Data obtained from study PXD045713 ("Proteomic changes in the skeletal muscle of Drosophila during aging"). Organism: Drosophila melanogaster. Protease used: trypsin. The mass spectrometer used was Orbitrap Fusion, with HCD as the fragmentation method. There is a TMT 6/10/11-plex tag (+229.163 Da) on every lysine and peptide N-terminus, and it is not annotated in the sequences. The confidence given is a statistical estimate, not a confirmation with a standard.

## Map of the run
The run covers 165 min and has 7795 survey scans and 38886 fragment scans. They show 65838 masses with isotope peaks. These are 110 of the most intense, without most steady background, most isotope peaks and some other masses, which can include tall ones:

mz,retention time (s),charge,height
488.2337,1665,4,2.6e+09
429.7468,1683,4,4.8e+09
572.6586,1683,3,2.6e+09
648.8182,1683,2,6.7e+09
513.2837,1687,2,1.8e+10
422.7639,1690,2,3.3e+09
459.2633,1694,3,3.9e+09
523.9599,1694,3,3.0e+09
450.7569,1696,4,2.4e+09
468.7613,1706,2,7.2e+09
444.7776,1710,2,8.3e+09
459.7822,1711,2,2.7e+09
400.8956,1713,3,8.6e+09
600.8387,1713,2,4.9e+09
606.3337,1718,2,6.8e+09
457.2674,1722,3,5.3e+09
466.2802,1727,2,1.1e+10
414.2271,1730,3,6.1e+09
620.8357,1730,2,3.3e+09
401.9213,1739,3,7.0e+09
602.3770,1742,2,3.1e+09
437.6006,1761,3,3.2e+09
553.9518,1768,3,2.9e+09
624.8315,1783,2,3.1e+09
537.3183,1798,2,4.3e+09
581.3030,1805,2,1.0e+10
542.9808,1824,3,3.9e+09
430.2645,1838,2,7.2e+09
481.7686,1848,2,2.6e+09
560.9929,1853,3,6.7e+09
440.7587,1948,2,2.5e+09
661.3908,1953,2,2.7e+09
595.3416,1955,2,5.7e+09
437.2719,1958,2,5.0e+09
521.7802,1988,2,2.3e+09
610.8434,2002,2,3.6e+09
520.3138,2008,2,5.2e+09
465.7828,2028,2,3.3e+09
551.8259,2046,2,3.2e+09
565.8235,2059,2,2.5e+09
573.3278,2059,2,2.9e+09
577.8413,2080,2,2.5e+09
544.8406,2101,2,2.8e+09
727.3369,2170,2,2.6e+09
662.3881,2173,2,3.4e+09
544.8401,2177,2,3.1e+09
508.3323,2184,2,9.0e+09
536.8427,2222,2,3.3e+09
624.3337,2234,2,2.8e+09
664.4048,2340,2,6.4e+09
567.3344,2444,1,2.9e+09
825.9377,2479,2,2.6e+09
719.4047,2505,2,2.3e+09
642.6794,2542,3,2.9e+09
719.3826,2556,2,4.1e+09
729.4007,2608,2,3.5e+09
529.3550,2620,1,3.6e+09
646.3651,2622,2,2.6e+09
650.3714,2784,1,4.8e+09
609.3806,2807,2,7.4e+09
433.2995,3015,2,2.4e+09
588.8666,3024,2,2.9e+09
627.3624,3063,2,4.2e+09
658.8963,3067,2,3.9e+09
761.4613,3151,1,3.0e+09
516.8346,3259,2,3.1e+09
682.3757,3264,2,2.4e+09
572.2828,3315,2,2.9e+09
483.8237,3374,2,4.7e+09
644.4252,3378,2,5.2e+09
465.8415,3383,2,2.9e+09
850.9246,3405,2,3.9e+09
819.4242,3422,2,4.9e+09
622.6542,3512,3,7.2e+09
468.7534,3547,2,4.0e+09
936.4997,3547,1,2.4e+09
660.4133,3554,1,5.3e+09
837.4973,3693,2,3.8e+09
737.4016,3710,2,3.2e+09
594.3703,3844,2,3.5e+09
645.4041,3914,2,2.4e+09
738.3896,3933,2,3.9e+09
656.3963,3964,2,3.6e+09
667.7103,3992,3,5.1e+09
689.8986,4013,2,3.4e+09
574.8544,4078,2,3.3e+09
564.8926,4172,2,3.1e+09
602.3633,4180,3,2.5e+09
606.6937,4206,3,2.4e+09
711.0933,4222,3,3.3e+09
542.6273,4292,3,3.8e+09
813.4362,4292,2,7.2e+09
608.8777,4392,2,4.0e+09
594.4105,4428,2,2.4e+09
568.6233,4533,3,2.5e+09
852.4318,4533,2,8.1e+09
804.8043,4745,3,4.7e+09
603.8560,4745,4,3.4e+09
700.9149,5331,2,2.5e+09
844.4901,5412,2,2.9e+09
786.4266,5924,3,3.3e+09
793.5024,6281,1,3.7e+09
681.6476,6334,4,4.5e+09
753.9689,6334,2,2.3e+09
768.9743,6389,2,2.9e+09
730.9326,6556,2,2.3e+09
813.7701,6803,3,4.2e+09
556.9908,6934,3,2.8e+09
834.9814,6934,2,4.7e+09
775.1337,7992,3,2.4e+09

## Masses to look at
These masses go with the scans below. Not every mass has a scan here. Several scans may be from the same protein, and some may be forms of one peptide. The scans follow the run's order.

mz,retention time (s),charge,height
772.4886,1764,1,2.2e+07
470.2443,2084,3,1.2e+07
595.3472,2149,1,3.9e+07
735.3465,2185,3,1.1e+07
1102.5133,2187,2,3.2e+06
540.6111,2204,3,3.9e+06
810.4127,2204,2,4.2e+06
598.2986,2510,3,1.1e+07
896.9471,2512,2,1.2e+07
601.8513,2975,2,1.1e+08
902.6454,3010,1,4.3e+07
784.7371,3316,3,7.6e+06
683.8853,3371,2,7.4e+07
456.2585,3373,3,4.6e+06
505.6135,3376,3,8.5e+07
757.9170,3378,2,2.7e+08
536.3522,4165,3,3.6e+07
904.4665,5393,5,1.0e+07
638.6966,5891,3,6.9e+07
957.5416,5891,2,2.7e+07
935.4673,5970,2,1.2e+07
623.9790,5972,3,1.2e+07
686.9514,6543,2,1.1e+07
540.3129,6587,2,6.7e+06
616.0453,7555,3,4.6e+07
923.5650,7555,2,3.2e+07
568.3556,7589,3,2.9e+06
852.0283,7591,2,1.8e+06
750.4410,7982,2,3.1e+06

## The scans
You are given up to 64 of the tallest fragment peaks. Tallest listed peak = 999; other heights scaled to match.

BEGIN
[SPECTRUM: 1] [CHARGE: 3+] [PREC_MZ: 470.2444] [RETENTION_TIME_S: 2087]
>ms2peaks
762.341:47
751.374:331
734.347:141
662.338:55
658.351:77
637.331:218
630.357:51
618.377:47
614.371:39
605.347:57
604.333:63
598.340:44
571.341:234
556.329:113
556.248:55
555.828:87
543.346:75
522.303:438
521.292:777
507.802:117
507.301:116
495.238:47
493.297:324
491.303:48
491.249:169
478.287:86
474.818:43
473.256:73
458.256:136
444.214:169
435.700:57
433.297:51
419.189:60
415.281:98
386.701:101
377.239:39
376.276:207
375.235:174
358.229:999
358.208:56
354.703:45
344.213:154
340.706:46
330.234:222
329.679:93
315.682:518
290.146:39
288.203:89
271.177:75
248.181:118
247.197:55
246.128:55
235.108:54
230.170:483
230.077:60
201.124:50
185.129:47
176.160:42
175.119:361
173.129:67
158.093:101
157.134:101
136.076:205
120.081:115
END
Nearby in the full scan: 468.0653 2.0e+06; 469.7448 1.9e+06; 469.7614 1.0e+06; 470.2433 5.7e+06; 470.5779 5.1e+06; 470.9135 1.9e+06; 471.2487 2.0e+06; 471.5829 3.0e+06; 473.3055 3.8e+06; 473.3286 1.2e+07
Sequence: QYHNDFSLR - near certain, 99%
Protein: GH16843p (CG2159, Q8I941)
Peaks accounted for: {"120.081": "F immonium", "136.076": "Y immonium", "158.093": "y1-NH3", "173.129": "int. SL-CO", "175.119": "y1", "201.124": "int. SL", "230.077": "int. ND", "230.170": "intact tag", "235.108": "int. FS", "271.177": "y2-NH3", "288.203": "y2", "329.679": "b3^2+", "330.234": "a1", "358.208": "y3-NH3", "358.229": "b1", "375.235": "y3", "386.701": "b4^2+", "435.700": "b5-NH3^2+", "444.214": "b5^2+", "493.297": "a2", "521.292": "b2", "522.303": "y4", "630.357": "a3", "637.331": "y5", "658.351": "b3", "734.347": "y6-NH3", "751.374": "y6"}

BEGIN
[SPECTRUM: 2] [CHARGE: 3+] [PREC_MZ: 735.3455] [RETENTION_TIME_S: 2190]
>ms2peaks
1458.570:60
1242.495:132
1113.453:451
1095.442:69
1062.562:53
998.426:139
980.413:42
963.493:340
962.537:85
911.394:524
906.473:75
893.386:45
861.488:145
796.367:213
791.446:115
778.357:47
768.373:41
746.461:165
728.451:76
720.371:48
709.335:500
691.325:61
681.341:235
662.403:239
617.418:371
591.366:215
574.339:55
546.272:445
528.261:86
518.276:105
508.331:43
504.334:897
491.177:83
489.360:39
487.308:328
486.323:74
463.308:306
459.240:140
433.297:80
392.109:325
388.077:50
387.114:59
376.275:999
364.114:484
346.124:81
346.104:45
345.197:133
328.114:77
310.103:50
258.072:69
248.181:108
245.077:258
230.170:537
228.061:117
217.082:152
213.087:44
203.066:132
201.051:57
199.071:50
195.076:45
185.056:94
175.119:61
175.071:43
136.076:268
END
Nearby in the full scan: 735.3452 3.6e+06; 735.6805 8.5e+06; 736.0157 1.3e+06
Sequence: DNSYSDSDETDELQK - near certain, 99%
Protein: Msr-110, isoform C (Msr-110, Q8IQ63)
Peaks accounted for: {"136.076": "Y immonium", "175.071": "int. SD-CO", "185.056": "int. SD-H2O", "199.071": "int. TD-H2O", "203.066": "int. SD", "217.082": "int. TD", "230.170": "intact tag", "245.077": "int. DE", "328.114": "int. DET-H2O", "345.197": "b1", "346.124": "int. DET", "376.275": "y1", "459.240": "b2", "486.323": "y2-H2O", "487.308": "y2-NH3", "504.334": "y2", "518.276": "a3", "528.261": "b3-H2O", "546.272": "b3", "617.418": "y3", "681.341": "a4", "691.325": "b4-H2O", "709.335": "b4", "728.451": "y4-H2O", "746.461": "y4", "768.373": "a5", "778.357": "b5-H2O", "796.367": "b5", "861.488": "y5", "893.386": "b6-H2O", "911.394": "b6", "962.537": "y6", "980.413": "b7-H2O", "998.426": "b7", "1095.442": "b8-H2O", "1113.453": "b8", "1242.495": "b9", "1458.570": "b11"}

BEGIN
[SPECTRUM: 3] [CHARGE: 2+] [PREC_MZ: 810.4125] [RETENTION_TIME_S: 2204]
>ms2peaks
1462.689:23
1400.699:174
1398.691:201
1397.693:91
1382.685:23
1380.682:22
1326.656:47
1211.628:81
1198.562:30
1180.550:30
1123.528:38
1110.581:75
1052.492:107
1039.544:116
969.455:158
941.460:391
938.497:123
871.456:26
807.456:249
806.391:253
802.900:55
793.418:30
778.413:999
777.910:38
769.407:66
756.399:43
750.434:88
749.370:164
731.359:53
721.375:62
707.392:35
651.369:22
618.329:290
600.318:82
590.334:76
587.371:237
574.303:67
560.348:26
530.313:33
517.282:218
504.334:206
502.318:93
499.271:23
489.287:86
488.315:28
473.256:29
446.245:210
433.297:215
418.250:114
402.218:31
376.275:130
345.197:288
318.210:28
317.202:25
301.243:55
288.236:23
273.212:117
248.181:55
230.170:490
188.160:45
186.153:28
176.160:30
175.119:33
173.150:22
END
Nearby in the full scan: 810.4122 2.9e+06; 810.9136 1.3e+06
Sequence: DTATMGYM(ox)AGK - near certain, 99%
Protein: Heat shock protein 83 (Hsp83, P02828)
Peaks accounted for: {"230.170": "intact tag", "317.202": "a1", "345.197": "b1", "376.275": "y1", "418.250": "a2", "433.297": "y2", "446.245": "b2", "489.287": "a3", "499.271": "b3-H2O", "504.334": "y3", "517.282": "b3", "587.371": "y4-CH4SO", "590.334": "a4", "600.318": "b4-H2O", "618.329": "b4", "651.369": "y4", "721.375": "a5", "731.359": "b5-H2O", "749.370": "b5", "750.434": "y5-CH4SO", "778.413": "precursor-CH4SO^2+", "806.391": "b6", "807.456": "y6-CH4SO", "871.456": "y6", "938.497": "y7-CH4SO", "941.460": "a7", "969.455": "b7", "1039.544": "y8-CH4SO", "1052.492": "b8-CH4SO", "1110.581": "y9-CH4SO", "1123.528": "b9-CH4SO", "1180.550": "b10-CH4SO", "1211.628": "y10-CH4SO"}

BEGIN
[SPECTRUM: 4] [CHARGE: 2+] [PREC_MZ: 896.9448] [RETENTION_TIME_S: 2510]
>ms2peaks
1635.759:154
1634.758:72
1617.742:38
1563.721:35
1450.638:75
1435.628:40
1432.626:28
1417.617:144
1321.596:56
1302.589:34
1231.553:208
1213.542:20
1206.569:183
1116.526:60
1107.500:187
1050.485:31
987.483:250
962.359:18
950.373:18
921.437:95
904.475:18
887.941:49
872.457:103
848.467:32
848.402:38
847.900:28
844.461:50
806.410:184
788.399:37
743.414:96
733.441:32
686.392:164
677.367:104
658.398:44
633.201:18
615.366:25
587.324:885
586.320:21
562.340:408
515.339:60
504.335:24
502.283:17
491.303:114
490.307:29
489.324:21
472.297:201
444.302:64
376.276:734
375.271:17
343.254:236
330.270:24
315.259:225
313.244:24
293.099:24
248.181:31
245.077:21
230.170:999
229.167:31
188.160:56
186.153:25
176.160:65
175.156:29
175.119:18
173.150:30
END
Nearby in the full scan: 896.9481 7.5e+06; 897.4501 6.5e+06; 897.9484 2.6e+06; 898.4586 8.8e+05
Sequence: IEDVGEDEDADK - near certain, 99%
Protein: Heat shock protein 83 (Hsp83, P02828)
Peaks accounted for: {"230.170": "intact tag", "245.077": "int. ED", "315.259": "a1", "343.254": "b1", "376.276": "y1", "444.302": "a2", "472.297": "b2", "491.303": "y2", "562.340": "y3", "587.324": "b3", "658.398": "a4", "677.367": "y4", "686.392": "b4", "743.414": "b5", "788.399": "y5-H2O", "806.410": "y5", "844.461": "a6", "872.457": "b6", "887.941": "precursor-H2O^2+", "921.437": "y6", "987.483": "b7", "1050.485": "y7", "1107.500": "y8", "1116.526": "b8", "1206.569": "y9", "1213.542": "b9-H2O", "1231.553": "b9", "1302.589": "b10", "1321.596": "y10", "1417.617": "b11", "1432.626": "y11-H2O", "1450.638": "y11"}

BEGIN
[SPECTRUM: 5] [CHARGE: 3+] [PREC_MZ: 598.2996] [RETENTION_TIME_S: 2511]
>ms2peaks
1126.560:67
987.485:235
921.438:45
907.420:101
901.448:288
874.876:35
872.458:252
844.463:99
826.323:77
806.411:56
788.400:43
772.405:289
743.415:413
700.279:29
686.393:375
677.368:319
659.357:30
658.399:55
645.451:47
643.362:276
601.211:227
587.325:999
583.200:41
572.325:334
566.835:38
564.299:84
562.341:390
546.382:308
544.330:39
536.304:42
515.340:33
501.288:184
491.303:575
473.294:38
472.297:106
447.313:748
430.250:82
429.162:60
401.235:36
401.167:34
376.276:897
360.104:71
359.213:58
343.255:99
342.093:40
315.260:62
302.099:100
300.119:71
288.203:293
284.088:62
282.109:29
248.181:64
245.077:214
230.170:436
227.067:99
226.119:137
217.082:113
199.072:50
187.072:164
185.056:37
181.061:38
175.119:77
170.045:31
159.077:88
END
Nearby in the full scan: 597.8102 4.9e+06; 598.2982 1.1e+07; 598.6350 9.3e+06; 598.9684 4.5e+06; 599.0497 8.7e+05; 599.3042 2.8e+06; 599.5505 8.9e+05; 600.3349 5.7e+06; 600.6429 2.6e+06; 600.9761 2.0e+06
The same neutral mass as scan 4, in a different charge state and at about the same time. The peaks in common include scan 4's b6, b7, y1, y2, y3, y4, y5 and y6.
Sequence: IEDVGEDEDADK - near certain, 99%
Protein: Heat shock protein 83 (Hsp83, P02828)
Peaks accounted for: {"159.077": "int. GE-CO", "187.072": "int. GE", "217.082": "int. ED-CO", "227.067": "int. ED-H2O", "230.170": "intact tag", "245.077": "int. ED", "284.088": "int. GED-H2O", "302.099": "int. GED", "315.260": "a1", "342.093": "int. DED-H2O", "343.255": "b1", "360.104": "int. DED", "376.276": "y1", "401.167": "int. EDVG", "472.297": "b2", "473.294": "y2-H2O", "491.303": "y2", "544.330": "y3-H2O", "562.341": "y3", "587.325": "b3", "658.399": "a4", "659.357": "y4-H2O", "677.368": "y4", "686.393": "b4", "743.415": "b5", "788.400": "y5-H2O", "806.411": "y5", "844.463": "a6", "872.458": "b6", "921.438": "y6", "987.485": "b7"}

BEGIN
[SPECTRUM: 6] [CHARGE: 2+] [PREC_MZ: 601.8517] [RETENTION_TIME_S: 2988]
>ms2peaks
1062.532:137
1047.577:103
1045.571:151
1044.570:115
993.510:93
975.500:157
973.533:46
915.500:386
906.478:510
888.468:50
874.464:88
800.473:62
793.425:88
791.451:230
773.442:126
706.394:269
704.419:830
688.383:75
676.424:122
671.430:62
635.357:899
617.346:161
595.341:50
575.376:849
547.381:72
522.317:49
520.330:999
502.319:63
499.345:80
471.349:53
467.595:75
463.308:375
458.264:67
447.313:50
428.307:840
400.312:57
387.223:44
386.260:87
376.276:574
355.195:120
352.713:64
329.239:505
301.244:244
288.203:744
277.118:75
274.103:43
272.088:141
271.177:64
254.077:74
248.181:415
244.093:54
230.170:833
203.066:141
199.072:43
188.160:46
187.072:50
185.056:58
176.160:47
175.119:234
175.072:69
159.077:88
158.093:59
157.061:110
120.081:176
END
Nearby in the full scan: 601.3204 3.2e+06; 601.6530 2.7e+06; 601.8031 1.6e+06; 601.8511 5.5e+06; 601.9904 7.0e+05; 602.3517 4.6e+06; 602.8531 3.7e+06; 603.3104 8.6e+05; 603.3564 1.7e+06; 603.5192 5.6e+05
Sequence: VGITAEDLR - near certain, 99%
Protein: Msr-110, isoform C (Msr-110, Q8IQ63)
Peaks accounted for: {"158.093": "y1-NH3", "175.119": "y1", "230.170": "intact tag", "271.177": "y2-NH3", "288.203": "y2", "301.244": "a1", "329.239": "b1", "386.260": "b2", "471.349": "a3", "499.345": "b3", "671.430": "b5", "800.473": "b6", "874.464": "y8", "915.500": "b7"}

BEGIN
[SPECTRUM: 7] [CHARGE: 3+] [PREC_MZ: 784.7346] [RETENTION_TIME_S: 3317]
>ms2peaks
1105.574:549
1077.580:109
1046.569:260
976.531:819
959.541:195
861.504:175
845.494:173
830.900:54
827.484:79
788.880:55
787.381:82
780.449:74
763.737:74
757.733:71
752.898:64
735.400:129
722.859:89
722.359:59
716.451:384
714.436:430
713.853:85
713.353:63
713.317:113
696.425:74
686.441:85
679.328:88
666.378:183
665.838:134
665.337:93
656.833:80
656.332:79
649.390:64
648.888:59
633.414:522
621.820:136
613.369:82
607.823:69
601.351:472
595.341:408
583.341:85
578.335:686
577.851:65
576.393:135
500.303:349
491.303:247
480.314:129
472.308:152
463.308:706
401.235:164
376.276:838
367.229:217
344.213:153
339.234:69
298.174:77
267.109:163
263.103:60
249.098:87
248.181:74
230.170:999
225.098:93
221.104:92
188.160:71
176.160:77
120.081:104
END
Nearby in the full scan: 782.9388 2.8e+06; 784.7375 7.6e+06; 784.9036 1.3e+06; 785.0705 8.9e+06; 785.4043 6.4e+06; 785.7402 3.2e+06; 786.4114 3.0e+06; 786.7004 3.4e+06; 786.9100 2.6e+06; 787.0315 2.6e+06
Sequence: NGVTLFDEHSNEM(ox)GISK - near certain, 99%
Protein: Sideroflexin-1-3 (Sfxn1-3, Q9VN13)
Peaks accounted for: {"120.081": "F immonium", "225.098": "int. HS", "230.170": "intact tag", "249.098": "int. EH-H2O", "263.103": "int. FD", "267.109": "int. EH", "344.213": "b1", "376.276": "y1", "401.235": "b2", "463.308": "y2", "472.308": "a3", "500.303": "b3", "576.393": "y3", "583.341": "b4-H2O", "601.351": "b4", "621.820": "b9^2+", "633.414": "y4", "656.332": "b10-H2O^2+", "656.833": "b10-H2O^2+ M+1", "665.337": "b10^2+", "665.838": "b10^2+ M+1", "686.441": "a5", "696.425": "b5-H2O", "713.353": "b11-H2O^2+", "713.853": "b11-H2O^2+ M+1", "714.436": "b5", "716.451": "y5-CH4SO", "722.359": "b11^2+", "722.859": "b11^2+ M+1", "780.449": "y5", "845.494": "y6-CH4SO", "861.504": "b6", "959.541": "y7-CH4SO", "976.531": "b7", "1046.569": "y8-CH4SO", "1077.580": "a8", "1105.574": "b8"}

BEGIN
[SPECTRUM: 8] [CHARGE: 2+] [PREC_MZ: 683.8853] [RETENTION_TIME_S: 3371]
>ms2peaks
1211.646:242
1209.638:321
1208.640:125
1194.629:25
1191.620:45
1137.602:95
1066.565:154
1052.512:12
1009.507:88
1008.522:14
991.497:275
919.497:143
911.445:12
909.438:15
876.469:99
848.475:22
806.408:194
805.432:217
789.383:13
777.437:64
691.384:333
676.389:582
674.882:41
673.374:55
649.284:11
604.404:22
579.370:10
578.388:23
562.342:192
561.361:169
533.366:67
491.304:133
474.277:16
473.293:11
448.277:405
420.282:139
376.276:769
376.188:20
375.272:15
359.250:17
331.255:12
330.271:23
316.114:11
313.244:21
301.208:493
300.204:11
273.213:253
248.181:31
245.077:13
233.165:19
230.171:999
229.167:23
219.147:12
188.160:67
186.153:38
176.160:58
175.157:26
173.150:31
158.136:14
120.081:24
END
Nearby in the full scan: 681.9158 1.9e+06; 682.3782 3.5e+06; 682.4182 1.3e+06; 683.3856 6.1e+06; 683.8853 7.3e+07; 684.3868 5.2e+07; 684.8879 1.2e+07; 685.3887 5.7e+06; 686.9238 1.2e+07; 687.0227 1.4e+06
Sequence: AFLDEADK - near certain, 99%
Protein: Putative riboflavin kinase (Rfk, O76206)
Peaks accounted for: {"120.081": "F immonium", "230.171": "intact tag", "245.077": "int. DE", "273.213": "a1", "301.208": "b1", "316.114": "int. DEA", "359.250": "y1-NH3", "376.188": "int. FLD", "376.276": "y1", "420.282": "a2", "448.277": "b2", "473.293": "y2-H2O", "474.277": "y2-NH3", "491.304": "y2", "533.366": "a3", "561.361": "b3", "562.342": "y3", "673.374": "y4-H2O", "674.882": "precursor-H2O^2+", "676.389": "b4", "691.384": "y4", "777.437": "a5", "789.383": "y5-NH3", "805.432": "b5", "806.408": "y5", "848.475": "a6", "876.469": "b6", "919.497": "y6", "991.497": "b7", "1066.565": "y7"}

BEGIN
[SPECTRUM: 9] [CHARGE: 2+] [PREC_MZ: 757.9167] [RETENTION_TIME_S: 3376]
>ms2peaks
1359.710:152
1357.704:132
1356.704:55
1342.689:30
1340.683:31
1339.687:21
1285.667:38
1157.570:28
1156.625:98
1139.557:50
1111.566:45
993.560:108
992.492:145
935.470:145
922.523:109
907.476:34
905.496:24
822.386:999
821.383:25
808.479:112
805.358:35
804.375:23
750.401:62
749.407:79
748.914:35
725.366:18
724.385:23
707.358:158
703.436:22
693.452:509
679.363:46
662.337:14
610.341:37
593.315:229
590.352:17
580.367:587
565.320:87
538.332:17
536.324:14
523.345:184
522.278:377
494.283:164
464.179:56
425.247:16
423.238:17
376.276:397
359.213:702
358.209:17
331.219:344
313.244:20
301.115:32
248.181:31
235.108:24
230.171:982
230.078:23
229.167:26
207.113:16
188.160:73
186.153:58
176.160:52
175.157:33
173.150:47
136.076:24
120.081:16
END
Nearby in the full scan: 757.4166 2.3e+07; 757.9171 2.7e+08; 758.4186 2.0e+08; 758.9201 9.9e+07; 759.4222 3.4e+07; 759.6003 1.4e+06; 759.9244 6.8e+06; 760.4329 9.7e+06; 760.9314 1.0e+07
Sequence: EYANDIGFK - near certain, 99%
Protein: Small ribosomal subunit protein uS14 (RpS29, Q9VH69)
Peaks accounted for: {"120.081": "F immonium", "136.076": "Y immonium", "207.113": "int. YA-CO", "230.078": "int. ND", "230.171": "intact tag", "235.108": "int. YA", "301.115": "int. AND", "331.219": "a1", "359.213": "b1", "376.276": "y1", "464.179": "int. YAND", "494.283": "a2", "522.278": "b2", "523.345": "y2", "565.320": "a3", "580.367": "y3", "593.315": "b3", "679.363": "a4", "693.452": "y4", "707.358": "b4", "748.914": "precursor-H2O^2+", "749.407": "precursor-NH3^2+", "804.375": "b5-H2O", "805.358": "b5-NH3", "808.479": "y5", "822.386": "b5", "905.496": "y6-NH3", "907.476": "a6", "922.523": "y6", "935.470": "b6", "992.492": "b7", "993.560": "y7", "1111.566": "a8", "1139.557": "b8", "1156.625": "y8"}

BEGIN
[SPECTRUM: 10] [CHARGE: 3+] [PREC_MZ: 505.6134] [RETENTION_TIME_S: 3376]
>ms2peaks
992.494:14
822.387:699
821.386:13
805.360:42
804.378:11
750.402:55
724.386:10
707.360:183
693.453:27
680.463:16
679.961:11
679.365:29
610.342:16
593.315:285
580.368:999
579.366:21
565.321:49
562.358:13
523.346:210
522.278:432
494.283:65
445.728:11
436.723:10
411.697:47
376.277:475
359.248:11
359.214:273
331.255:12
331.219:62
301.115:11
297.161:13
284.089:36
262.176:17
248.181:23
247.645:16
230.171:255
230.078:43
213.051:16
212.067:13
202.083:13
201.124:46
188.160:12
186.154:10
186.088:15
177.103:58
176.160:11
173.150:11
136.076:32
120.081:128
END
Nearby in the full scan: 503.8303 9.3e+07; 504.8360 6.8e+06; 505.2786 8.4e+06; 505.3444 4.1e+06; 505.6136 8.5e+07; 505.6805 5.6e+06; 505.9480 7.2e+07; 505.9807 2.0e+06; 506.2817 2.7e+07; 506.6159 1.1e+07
Same neutral mass as scan 9, at another charge and at about the same time. Recurring here: that scan's b3, b4, b5, b7, y1, y2, y3 and y4.
Sequence: EYANDIGFK - near certain, 99%
Protein: Small ribosomal subunit protein uS14 (RpS29, Q9VH69)
Peaks accounted for: {"120.081": "F immonium", "136.076": "Y immonium", "186.088": "int. AN", "202.083": "int. ND-CO", "230.078": "int. ND", "230.171": "intact tag", "262.176": "y2^2+", "301.115": "int. AND", "331.219": "a1", "359.214": "b1", "359.248": "y1-NH3", "376.277": "y1", "494.283": "a2", "522.278": "b2", "523.346": "y2", "562.358": "y3-H2O", "565.321": "a3", "580.368": "y3", "593.315": "b3", "679.365": "a4", "693.453": "y4", "707.360": "b4", "804.378": "b5-H2O", "805.360": "b5-NH3", "822.387": "b5", "992.494": "b7"}

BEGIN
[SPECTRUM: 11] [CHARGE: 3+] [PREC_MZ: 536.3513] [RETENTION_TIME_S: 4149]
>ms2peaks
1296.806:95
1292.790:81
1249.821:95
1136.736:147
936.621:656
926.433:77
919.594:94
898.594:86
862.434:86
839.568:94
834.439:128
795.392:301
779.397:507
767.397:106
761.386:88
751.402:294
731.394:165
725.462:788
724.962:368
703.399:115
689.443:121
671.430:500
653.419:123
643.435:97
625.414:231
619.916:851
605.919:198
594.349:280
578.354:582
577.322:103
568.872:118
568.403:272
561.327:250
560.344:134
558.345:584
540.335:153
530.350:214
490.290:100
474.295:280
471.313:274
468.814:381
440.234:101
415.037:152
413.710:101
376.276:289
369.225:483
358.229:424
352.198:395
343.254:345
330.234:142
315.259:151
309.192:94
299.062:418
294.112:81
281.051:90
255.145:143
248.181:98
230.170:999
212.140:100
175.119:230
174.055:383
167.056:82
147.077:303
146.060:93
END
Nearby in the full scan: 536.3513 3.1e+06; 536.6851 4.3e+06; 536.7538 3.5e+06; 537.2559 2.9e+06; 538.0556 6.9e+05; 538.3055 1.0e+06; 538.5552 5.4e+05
Sequence: QLSLPLKPPR - near certain, 99%
Protein: PH-sensitive chloride channel 1, isoform N (pHCl-1, M9PI70)
Peaks accounted for: {"175.119": "y1", "230.170": "intact tag", "255.145": "y2-NH3", "330.234": "a1", "352.198": "y3-NH3", "358.229": "b1", "369.225": "y3", "468.814": "y6^2+", "471.313": "b2", "530.350": "precursor-H2O^3+", "540.335": "b3-H2O", "558.345": "b3", "568.403": "int. PLK", "568.872": "y8^2+", "619.916": "b7^2+", "625.414": "y9^2+", "643.435": "a4", "653.419": "b4-H2O", "671.430": "b4", "839.568": "y5", "919.594": "y6-NH3", "936.621": "y6", "1136.736": "y8", "1249.821": "y9"}

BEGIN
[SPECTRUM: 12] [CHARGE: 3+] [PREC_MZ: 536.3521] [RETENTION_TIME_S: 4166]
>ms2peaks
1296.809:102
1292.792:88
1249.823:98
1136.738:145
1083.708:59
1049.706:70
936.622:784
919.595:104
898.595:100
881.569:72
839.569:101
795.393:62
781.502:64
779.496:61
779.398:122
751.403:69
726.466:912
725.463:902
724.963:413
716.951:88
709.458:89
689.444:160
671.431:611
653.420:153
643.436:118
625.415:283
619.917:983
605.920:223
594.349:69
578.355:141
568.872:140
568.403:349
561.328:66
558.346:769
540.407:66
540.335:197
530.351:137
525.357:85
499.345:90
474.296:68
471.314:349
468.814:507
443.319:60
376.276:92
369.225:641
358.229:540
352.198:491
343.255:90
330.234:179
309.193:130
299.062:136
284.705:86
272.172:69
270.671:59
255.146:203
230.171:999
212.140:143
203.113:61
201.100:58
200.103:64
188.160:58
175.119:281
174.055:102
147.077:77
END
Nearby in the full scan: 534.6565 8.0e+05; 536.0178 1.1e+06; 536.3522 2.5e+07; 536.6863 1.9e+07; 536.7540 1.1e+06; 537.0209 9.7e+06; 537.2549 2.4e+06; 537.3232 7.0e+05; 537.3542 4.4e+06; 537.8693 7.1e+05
The same precursor as scan 11 and at about the same time. Recurring here: that scan's y3, y5, y6, y6^2+, y8, y8^2+, y9 and y9^2+.
Sequence: QLSLPLKPPR - near certain, 99%
Protein: PH-sensitive chloride channel 1, isoform N (pHCl-1, M9PI70)
Peaks accounted for: {"175.119": "y1", "230.171": "intact tag", "255.146": "y2-NH3", "272.172": "y2", "330.234": "a1", "352.198": "y3-NH3", "358.229": "b1", "369.225": "y3", "443.319": "a2", "468.814": "y6^2+", "471.314": "b2", "525.357": "y7^2+", "530.351": "precursor-H2O^3+", "540.335": "b3-H2O", "558.346": "b3", "568.403": "int. PLK", "568.872": "y8^2+", "619.917": "b7^2+", "625.415": "y9^2+", "643.436": "a4", "653.420": "b4-H2O", "671.431": "b4", "709.458": "y4-NH3", "839.569": "y5", "881.569": "b6", "919.595": "y6-NH3", "936.622": "y6", "1049.706": "y7", "1136.738": "y8", "1249.823": "y9"}

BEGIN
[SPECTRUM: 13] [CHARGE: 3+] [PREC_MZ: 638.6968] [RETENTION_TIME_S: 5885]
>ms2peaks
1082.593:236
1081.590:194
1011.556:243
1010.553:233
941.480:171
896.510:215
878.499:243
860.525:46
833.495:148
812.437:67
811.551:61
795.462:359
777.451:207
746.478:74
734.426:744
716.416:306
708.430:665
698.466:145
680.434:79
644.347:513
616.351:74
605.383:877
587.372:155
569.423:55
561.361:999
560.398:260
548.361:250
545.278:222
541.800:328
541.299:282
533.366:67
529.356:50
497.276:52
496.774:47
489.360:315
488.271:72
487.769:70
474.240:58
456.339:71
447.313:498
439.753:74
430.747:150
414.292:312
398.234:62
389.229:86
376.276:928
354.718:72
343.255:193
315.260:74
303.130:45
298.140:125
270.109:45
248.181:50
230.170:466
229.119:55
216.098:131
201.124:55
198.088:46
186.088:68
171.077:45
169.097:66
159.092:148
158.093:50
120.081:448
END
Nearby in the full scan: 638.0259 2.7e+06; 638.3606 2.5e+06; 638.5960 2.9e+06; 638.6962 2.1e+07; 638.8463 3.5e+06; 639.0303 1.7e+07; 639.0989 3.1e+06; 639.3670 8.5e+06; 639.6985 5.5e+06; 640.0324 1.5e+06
Sequence: DEAVPAEINWALK - near certain, 99%
Protein: Protein unzipped (uzip, P10379)
Peaks accounted for: {"159.092": "W immonium", "230.170": "intact tag", "298.140": "int. PAE", "376.276": "y1", "474.240": "b2", "489.360": "y2", "545.278": "b3", "560.398": "y3", "616.351": "a4", "644.347": "b4", "746.478": "y4", "812.437": "b6", "860.525": "y5", "941.480": "b7"}

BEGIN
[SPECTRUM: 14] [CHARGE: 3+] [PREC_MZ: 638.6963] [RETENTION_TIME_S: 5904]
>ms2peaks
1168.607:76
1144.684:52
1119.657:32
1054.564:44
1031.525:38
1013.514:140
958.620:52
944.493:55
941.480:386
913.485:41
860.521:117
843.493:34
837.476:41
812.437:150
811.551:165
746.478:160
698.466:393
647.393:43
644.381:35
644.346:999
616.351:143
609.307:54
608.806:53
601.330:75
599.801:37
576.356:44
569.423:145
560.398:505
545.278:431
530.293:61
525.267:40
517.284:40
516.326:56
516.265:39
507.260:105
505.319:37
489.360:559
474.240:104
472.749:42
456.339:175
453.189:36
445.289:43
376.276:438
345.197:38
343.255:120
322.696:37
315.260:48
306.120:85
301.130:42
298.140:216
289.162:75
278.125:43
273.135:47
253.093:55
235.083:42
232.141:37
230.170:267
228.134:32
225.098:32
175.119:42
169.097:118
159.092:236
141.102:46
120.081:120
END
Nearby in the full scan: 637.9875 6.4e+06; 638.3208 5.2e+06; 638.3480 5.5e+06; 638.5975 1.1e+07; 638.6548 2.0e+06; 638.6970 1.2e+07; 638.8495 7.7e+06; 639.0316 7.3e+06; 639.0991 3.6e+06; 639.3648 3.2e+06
Same precursor as scan 13 and at about the same time. The peaks in common include that scan's b4, b6, b7, y1, y2, y3, y4 and y5.
Sequence: DEAVPAEINWALK - near certain, 99%
Protein: Protein unzipped (uzip, P10379)
Peaks accounted for: {"141.102": "int. PA-CO", "159.092": "W immonium", "169.097": "int. PA", "228.134": "int. IN", "230.170": "intact tag", "273.135": "int. NW-CO", "298.140": "int. PAE", "301.130": "int. NW", "345.197": "b1", "376.276": "y1", "474.240": "b2", "489.360": "y2", "517.284": "a3", "525.267": "int. PAEIN", "545.278": "b3", "560.398": "y3", "616.351": "a4", "644.346": "b4", "746.478": "y4", "812.437": "b6", "843.493": "y5-NH3", "860.521": "y5", "913.485": "a7", "941.480": "b7", "1054.564": "b8", "1168.607": "b9"}

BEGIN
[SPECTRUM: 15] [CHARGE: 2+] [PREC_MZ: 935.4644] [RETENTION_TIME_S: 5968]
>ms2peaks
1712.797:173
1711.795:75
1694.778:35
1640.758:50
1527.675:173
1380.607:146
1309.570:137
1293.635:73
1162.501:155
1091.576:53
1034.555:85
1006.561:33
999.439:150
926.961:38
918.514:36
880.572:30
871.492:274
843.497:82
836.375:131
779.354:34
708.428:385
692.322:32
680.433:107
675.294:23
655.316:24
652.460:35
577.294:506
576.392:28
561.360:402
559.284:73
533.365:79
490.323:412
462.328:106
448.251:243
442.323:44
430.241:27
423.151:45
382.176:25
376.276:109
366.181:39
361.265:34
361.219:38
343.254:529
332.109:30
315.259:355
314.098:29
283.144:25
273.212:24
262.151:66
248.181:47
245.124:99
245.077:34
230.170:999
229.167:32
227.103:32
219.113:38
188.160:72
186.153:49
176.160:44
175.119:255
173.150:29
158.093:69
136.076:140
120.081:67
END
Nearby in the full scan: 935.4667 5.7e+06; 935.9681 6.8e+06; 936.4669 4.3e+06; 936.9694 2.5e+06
Sequence: LFAFYYGSDESVSR - near certain, 99%
Protein: Protein unzipped (uzip, P10379)
Peaks accounted for: {"120.081": "F immonium", "136.076": "Y immonium", "158.093": "y1-NH3", "175.119": "y1", "219.113": "int. FA", "230.170": "intact tag", "245.077": "int. DE", "245.124": "y2-NH3", "262.151": "y2", "314.098": "int. SDE-H2O", "315.259": "a1", "332.109": "int. SDE", "343.254": "b1", "361.219": "y3", "366.181": "int. FAF", "382.176": "int. AFY", "423.151": "int. YGSD", "430.241": "y4-H2O", "448.251": "y4", "462.328": "a2", "490.323": "b2", "533.365": "a3", "559.284": "y5-H2O", "561.360": "b3", "577.294": "y5", "675.294": "y6-NH3", "680.433": "a4", "692.322": "y6", "708.428": "b4", "779.354": "y7", "836.375": "y8", "843.497": "a5", "871.492": "b5", "999.439": "y9", "1006.561": "a6", "1034.555": "b6", "1091.576": "b7", "1162.501": "y10", "1293.635": "b9", "1309.570": "y11", "1380.607": "y12", "1527.675": "y13"}

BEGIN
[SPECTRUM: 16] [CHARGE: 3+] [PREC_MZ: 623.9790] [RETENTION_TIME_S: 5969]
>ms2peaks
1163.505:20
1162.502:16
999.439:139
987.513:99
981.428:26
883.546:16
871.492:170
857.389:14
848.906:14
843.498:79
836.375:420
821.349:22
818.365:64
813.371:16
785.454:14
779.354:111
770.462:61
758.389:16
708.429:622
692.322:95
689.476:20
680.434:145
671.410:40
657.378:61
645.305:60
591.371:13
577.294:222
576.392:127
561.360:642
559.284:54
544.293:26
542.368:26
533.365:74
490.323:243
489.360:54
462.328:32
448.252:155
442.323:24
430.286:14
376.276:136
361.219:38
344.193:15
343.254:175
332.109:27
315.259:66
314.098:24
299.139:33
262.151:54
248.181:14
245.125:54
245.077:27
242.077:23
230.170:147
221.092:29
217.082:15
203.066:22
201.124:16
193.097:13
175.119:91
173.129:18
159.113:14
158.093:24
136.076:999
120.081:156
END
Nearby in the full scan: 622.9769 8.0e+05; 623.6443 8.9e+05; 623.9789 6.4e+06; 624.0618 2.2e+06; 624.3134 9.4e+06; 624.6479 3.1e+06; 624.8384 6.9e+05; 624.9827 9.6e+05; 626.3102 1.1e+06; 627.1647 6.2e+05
Same neutral mass as scan 15, in a different charge state and at about the same time. Recurring here: scan 15's y3, y4, y5, y6, y7, y8, y9 and y10.
Sequence: LFAFYYGSDESVSR - near certain, 99%
Protein: Protein unzipped (uzip, P10379)
Peaks accounted for: {"120.081": "F immonium", "136.076": "Y immonium", "158.093": "y1-NH3", "175.119": "y1", "193.097": "int. YG-CO", "203.066": "int. SD", "217.082": "int. ES", "221.092": "int. YG", "230.170": "intact tag", "245.077": "int. DE", "245.125": "y2-NH3", "262.151": "y2", "314.098": "int. SDE-H2O", "315.259": "a1", "332.109": "int. SDE", "343.254": "b1", "344.193": "y3-NH3", "361.219": "y3", "448.252": "y4", "462.328": "a2", "490.323": "b2", "533.365": "a3", "559.284": "y5-H2O", "561.360": "b3", "577.294": "y5", "680.434": "a4", "692.322": "y6", "708.429": "b4", "779.354": "y7", "818.365": "y8-H2O", "836.375": "y8", "843.498": "a5", "871.492": "b5", "981.428": "y9-H2O", "999.439": "y9", "1162.502": "y10", "1163.505": "y10 M+1"}

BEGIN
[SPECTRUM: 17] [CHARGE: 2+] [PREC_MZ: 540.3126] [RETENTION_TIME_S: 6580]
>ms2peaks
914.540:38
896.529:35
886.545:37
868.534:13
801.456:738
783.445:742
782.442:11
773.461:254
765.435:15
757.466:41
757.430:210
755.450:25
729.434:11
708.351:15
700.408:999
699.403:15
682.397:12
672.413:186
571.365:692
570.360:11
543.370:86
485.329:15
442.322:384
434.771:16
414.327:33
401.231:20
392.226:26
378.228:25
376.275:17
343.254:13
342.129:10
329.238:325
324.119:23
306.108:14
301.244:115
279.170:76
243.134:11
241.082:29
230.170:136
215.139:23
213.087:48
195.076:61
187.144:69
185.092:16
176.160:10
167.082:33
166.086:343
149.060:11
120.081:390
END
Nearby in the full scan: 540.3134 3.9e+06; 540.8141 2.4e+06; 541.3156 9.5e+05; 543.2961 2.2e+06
Sequence: VLEETLF - near certain, 98%
Protein: AT13539p (BcDNA:AT13539, Q9VPP7)
Peaks accounted for: {"120.081": "F immonium", "166.086": "y1", "187.144": "int. TL-CO", "215.139": "int. TL", "230.170": "intact tag", "243.134": "int. LE", "279.170": "y2", "301.244": "a1", "329.238": "b1", "414.327": "a2", "442.322": "b2", "543.370": "a3", "571.365": "b3", "672.413": "a4", "682.397": "b4-H2O", "700.408": "b4", "773.461": "a5", "783.445": "b5-H2O", "801.456": "b5", "886.545": "a6", "896.529": "b6-H2O", "914.540": "b6"}

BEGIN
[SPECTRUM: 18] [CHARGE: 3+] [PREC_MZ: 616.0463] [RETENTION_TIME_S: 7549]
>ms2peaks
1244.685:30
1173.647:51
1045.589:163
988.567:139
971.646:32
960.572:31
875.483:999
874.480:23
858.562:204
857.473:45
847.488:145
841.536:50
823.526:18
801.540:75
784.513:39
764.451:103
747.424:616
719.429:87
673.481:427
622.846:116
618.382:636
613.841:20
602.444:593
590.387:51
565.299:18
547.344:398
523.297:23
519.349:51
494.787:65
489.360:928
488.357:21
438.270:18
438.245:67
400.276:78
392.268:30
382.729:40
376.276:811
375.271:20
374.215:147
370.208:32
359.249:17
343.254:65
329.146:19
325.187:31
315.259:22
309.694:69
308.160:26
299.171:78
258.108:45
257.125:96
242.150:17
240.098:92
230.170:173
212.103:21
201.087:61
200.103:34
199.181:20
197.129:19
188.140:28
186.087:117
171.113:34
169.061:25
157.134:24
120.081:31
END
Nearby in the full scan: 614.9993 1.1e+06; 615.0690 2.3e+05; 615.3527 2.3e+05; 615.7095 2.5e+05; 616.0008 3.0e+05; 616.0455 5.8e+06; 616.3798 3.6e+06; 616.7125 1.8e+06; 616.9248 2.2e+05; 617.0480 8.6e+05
Sequence: LGFAEQLGQALIK - near certain, 99%
Protein: CAAX prenyl protease (ste24a, Q7K172)
Peaks accounted for: {"120.081": "F immonium", "171.113": "int. LG", "186.087": "int. GQ", "200.103": "int. QA", "201.087": "int. AE", "230.170": "intact tag", "240.098": "int. EQ-H2O", "242.150": "int. QL", "257.125": "int. GQA", "258.108": "int. EQ", "299.171": "int. QLG", "315.259": "a1", "329.146": "int. AEQ", "343.254": "b1", "359.249": "y1-NH3", "370.208": "int. LGQA", "376.276": "y1", "400.276": "b2", "489.360": "y2", "519.349": "a3", "547.344": "b3", "590.387": "a4", "602.444": "y3", "618.382": "b4", "673.481": "y4", "719.429": "a5", "747.424": "b5", "784.513": "y5-NH3", "801.540": "y5", "841.536": "y6-NH3", "847.488": "a6", "857.473": "b6-H2O", "858.562": "y6", "875.483": "b6", "960.572": "a7", "971.646": "y7", "988.567": "b7", "1045.589": "b8", "1173.647": "b9", "1244.685": "b10"}

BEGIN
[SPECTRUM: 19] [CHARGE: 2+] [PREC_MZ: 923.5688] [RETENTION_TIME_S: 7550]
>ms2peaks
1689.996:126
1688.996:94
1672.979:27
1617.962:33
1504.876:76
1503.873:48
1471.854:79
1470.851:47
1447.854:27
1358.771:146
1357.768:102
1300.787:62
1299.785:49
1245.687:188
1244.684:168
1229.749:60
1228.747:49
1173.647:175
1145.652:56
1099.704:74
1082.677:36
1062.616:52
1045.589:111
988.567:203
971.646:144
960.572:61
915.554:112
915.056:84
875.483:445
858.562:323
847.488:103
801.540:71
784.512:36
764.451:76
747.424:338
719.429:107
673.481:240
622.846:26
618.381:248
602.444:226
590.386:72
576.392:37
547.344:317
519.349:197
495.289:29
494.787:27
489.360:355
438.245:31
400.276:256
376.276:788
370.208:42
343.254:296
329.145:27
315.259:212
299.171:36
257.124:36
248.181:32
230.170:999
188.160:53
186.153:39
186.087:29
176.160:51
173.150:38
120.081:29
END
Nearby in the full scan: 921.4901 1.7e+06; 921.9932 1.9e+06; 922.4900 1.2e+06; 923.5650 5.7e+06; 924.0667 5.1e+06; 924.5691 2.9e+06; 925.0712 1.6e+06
The same neutral mass as scan 18, at another charge and at about the same time. Shared peaks include that scan's b10, y1, y2, y3, y4, y5, y6 and y7.
Sequence: LGFAEQLGQALIK - near certain, 99%
Protein: CAAX prenyl protease (ste24a, Q7K172)
Peaks accounted for: {"120.081": "F immonium", "186.087": "int. GQ", "230.170": "intact tag", "257.124": "int. GQA", "299.171": "int. QLG", "315.259": "a1", "329.145": "int. AEQ", "343.254": "b1", "370.208": "int. LGQA", "376.276": "y1", "400.276": "b2", "489.360": "y2", "519.349": "a3", "547.344": "b3", "590.386": "a4", "602.444": "y3", "618.381": "b4", "673.481": "y4", "719.429": "a5", "747.424": "b5", "784.512": "y5-NH3", "801.540": "y5", "847.488": "a6", "858.562": "y6", "875.483": "b6", "915.056": "precursor-NH3^2+", "915.554": "precursor-NH3^2+ M+1", "960.572": "a7", "971.646": "y7", "988.567": "b7", "1045.589": "b8", "1082.677": "y8-NH3", "1099.704": "y8", "1145.652": "a9", "1173.647": "b9", "1228.747": "y9", "1229.749": "y9 M+1", "1244.684": "b10", "1245.687": "b10 M+1", "1299.785": "y10", "1300.787": "y10 M+1", "1357.768": "b11", "1358.771": "b11 M+1", "1470.851": "b12", "1471.854": "b12 M+1", "1503.873": "y12", "1504.876": "y12 M+1"}

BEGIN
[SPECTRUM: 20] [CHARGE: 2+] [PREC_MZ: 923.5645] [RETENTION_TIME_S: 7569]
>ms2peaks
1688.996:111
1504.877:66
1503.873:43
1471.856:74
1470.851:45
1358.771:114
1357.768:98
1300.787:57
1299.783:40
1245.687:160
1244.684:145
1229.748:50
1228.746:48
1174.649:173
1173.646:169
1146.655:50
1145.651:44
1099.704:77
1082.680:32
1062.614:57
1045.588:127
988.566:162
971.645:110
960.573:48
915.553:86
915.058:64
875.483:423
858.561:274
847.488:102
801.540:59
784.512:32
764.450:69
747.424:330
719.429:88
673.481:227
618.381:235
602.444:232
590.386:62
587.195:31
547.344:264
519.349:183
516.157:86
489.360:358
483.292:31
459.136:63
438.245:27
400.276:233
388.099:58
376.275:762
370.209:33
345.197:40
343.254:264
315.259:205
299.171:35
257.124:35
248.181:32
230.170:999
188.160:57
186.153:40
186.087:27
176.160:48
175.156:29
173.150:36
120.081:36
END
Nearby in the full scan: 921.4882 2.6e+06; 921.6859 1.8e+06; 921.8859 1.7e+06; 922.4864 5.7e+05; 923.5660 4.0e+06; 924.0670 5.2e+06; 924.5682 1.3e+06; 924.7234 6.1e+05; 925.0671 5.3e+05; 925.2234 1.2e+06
The same neutral mass as scan 18, at another charge and at about the same time. The peaks in common include that scan's b10, y1, y2, y3, y4, y5, y6 and y7.
Sequence: LGFAEQLGQALIK - near certain, 99%
Protein: CAAX prenyl protease (ste24a, Q7K172)
Peaks accounted for: {"120.081": "F immonium", "186.087": "int. GQ", "230.170": "intact tag", "257.124": "int. GQA", "299.171": "int. QLG", "315.259": "a1", "343.254": "b1", "370.209": "int. LGQA", "376.275": "y1", "400.276": "b2", "489.360": "y2", "519.349": "a3", "547.344": "b3", "590.386": "a4", "602.444": "y3", "618.381": "b4", "673.481": "y4", "719.429": "a5", "747.424": "b5", "784.512": "y5-NH3", "801.540": "y5", "847.488": "a6", "858.561": "y6", "875.483": "b6", "915.058": "precursor-NH3^2+", "915.553": "precursor-NH3^2+ M+1", "960.573": "a7", "971.645": "y7", "988.566": "b7", "1045.588": "b8", "1082.680": "y8-NH3", "1099.704": "y8", "1145.651": "a9", "1146.655": "a9 M+1", "1173.646": "b9", "1174.649": "b9 M+1", "1228.746": "y9", "1229.748": "y9 M+1", "1244.684": "b10", "1245.687": "b10 M+1", "1299.783": "y10", "1300.787": "y10 M+1", "1357.768": "b11", "1358.771": "b11 M+1", "1470.851": "b12", "1471.856": "b12 M+1", "1503.873": "y12", "1504.877": "y12 M+1"}

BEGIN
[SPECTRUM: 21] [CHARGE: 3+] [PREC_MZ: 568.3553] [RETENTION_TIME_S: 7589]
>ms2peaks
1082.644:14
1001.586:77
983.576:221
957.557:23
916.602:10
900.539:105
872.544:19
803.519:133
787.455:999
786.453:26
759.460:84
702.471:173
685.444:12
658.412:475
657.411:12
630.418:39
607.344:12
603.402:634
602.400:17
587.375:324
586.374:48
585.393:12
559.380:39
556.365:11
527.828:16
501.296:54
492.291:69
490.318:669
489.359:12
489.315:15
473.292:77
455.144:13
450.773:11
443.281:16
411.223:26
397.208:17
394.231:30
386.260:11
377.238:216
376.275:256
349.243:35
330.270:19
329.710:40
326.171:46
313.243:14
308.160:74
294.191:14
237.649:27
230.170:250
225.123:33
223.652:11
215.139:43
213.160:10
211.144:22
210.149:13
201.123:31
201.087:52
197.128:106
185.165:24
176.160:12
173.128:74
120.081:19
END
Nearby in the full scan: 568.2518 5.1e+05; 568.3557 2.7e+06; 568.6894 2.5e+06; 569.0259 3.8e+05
Sequence: FPLAEITVLNK - near certain, 99%
Protein: RE16047p (Dmel\CG8097, Q9VXT0)
Peaks accounted for: {"120.081": "F immonium", "173.128": "int. TV-CO", "185.165": "int. VL-CO", "197.128": "int. IT-H2O", "201.087": "int. AE", "201.123": "int. TV", "211.144": "int. PL", "213.160": "int. VL", "215.139": "int. IT", "230.170": "intact tag", "349.243": "a1", "376.275": "y1", "377.238": "b1", "411.223": "int. PLAE", "473.292": "y2-NH3", "490.318": "y2", "559.380": "a3", "585.393": "y3-H2O", "586.374": "y3-NH3", "587.375": "b3", "603.402": "y3", "630.418": "a4", "658.412": "b4", "685.444": "y4-NH3", "702.471": "y4", "759.460": "a5", "787.455": "b5", "803.519": "y5", "872.544": "a6", "900.539": "b6", "916.602": "y6", "983.576": "b7-H2O", "1001.586": "b7", "1082.644": "b8-H2O"}

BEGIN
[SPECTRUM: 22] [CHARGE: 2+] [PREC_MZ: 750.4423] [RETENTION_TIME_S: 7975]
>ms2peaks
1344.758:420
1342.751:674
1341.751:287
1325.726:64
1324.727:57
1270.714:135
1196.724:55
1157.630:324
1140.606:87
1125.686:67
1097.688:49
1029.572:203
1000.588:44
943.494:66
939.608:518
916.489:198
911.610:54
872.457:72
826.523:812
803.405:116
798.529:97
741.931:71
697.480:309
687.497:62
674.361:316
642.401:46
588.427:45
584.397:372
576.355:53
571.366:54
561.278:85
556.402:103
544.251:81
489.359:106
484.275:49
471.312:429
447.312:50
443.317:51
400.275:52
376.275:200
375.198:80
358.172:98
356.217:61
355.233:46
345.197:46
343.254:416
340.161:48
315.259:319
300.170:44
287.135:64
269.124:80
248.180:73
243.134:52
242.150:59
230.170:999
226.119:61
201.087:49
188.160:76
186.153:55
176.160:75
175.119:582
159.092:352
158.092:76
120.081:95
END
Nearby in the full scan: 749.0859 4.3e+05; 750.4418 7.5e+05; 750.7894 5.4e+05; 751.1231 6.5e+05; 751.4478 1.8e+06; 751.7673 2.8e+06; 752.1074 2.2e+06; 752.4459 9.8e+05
Sequence: LQLLELWAER - near certain, 99%
Protein: LD24616p (cno, Q95TT5)
Peaks accounted for: {"158.092": "y1-NH3", "159.092": "W immonium", "175.119": "y1", "201.087": "int. AE", "230.170": "intact tag", "242.150": "int. QL", "243.134": "int. LE", "287.135": "y2-NH3", "300.170": "int. LW", "315.259": "a1", "343.254": "b1", "355.233": "int. QLL", "356.217": "int. LLE", "358.172": "y3-NH3", "375.198": "y3", "443.317": "a2", "471.312": "b2", "484.275": "int. QLLE", "544.251": "y4-NH3", "556.402": "a3", "561.278": "y4", "584.397": "b3", "674.361": "y5", "697.480": "b4", "741.931": "precursor-NH3^2+", "798.529": "a5", "803.405": "y6", "826.523": "b5", "911.610": "a6", "916.489": "y7", "939.608": "b6", "1029.572": "y8", "1097.688": "a7", "1125.686": "b7", "1140.606": "y9-NH3", "1157.630": "y9", "1196.724": "b8"}

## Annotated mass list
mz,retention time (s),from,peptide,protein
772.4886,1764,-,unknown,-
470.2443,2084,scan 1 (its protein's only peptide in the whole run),QYHNDFSLR,GH16843p (Q8I941) (rests on one peptide)
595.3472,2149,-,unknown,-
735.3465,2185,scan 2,DNSYSDSDETDELQK,Msr-110
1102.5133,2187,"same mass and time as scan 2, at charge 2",DNSYSDSDETDELQK,Msr-110
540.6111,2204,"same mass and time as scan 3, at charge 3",DTATMGYM(ox)AGK,Hsp83
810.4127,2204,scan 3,DTATMGYM(ox)AGK,Hsp83
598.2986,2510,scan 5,IEDVGEDEDADK,Hsp83
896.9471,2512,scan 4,IEDVGEDEDADK,Hsp83
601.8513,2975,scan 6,VGITAEDLR,Msr-110
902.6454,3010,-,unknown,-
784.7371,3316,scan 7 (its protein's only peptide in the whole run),NGVTLFDEHSNEM(ox)GISK,Sfxn1-3 (rests on one peptide)
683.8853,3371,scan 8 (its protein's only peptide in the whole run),AFLDEADK,Rfk (rests on one peptide)
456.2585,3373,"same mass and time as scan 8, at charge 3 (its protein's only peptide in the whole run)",AFLDEADK,Rfk (rests on one peptide)
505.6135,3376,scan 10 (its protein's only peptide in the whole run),EYANDIGFK,RpS29 (rests on one peptide)
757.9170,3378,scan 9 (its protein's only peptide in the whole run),EYANDIGFK,RpS29 (rests on one peptide)
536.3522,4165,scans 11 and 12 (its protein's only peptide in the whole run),QLSLPLKPPR,pHCl-1 (rests on one peptide)
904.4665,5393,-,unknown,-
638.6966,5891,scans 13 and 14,DEAVPAEINWALK,uzip
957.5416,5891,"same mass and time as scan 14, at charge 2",DEAVPAEINWALK,uzip
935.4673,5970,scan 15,LFAFYYGSDESVSR,uzip
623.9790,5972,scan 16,LFAFYYGSDESVSR,uzip
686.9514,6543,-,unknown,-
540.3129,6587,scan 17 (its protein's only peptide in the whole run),VLEETLF,AT13539p (Q9VPP7) (rests on one peptide)
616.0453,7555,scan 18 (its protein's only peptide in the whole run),LGFAEQLGQALIK,ste24a (rests on one peptide)
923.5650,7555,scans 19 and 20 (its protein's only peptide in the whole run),LGFAEQLGQALIK,ste24a (rests on one peptide)
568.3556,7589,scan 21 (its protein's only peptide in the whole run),FPLAEITVLNK,RE16047p (Q9VXT0) (rests on one peptide)
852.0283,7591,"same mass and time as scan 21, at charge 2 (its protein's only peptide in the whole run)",FPLAEITVLNK,RE16047p (Q9VXT0) (rests on one peptide)
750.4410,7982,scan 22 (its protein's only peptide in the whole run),LQLLELWAER,cno (rests on one peptide)

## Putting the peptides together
- Scans 2 and 6: 2 peptides of Msr-110, isoform C (Msr-110, Q8IQ63). These scans cover residues 159-173 and 456-464 of its 625 residues.
- Scans 3, 4 and 5: 2 peptides of Heat shock protein 83 (Hsp83, P02828). These scans cover residues 243-254 and 606-616 of its 717 residues.
- Scans 13, 14, 15 and 16: 2 peptides of Protein unzipped (uzip, P10379). These scans cover residues 283-295 and 335-348 of its 488 residues.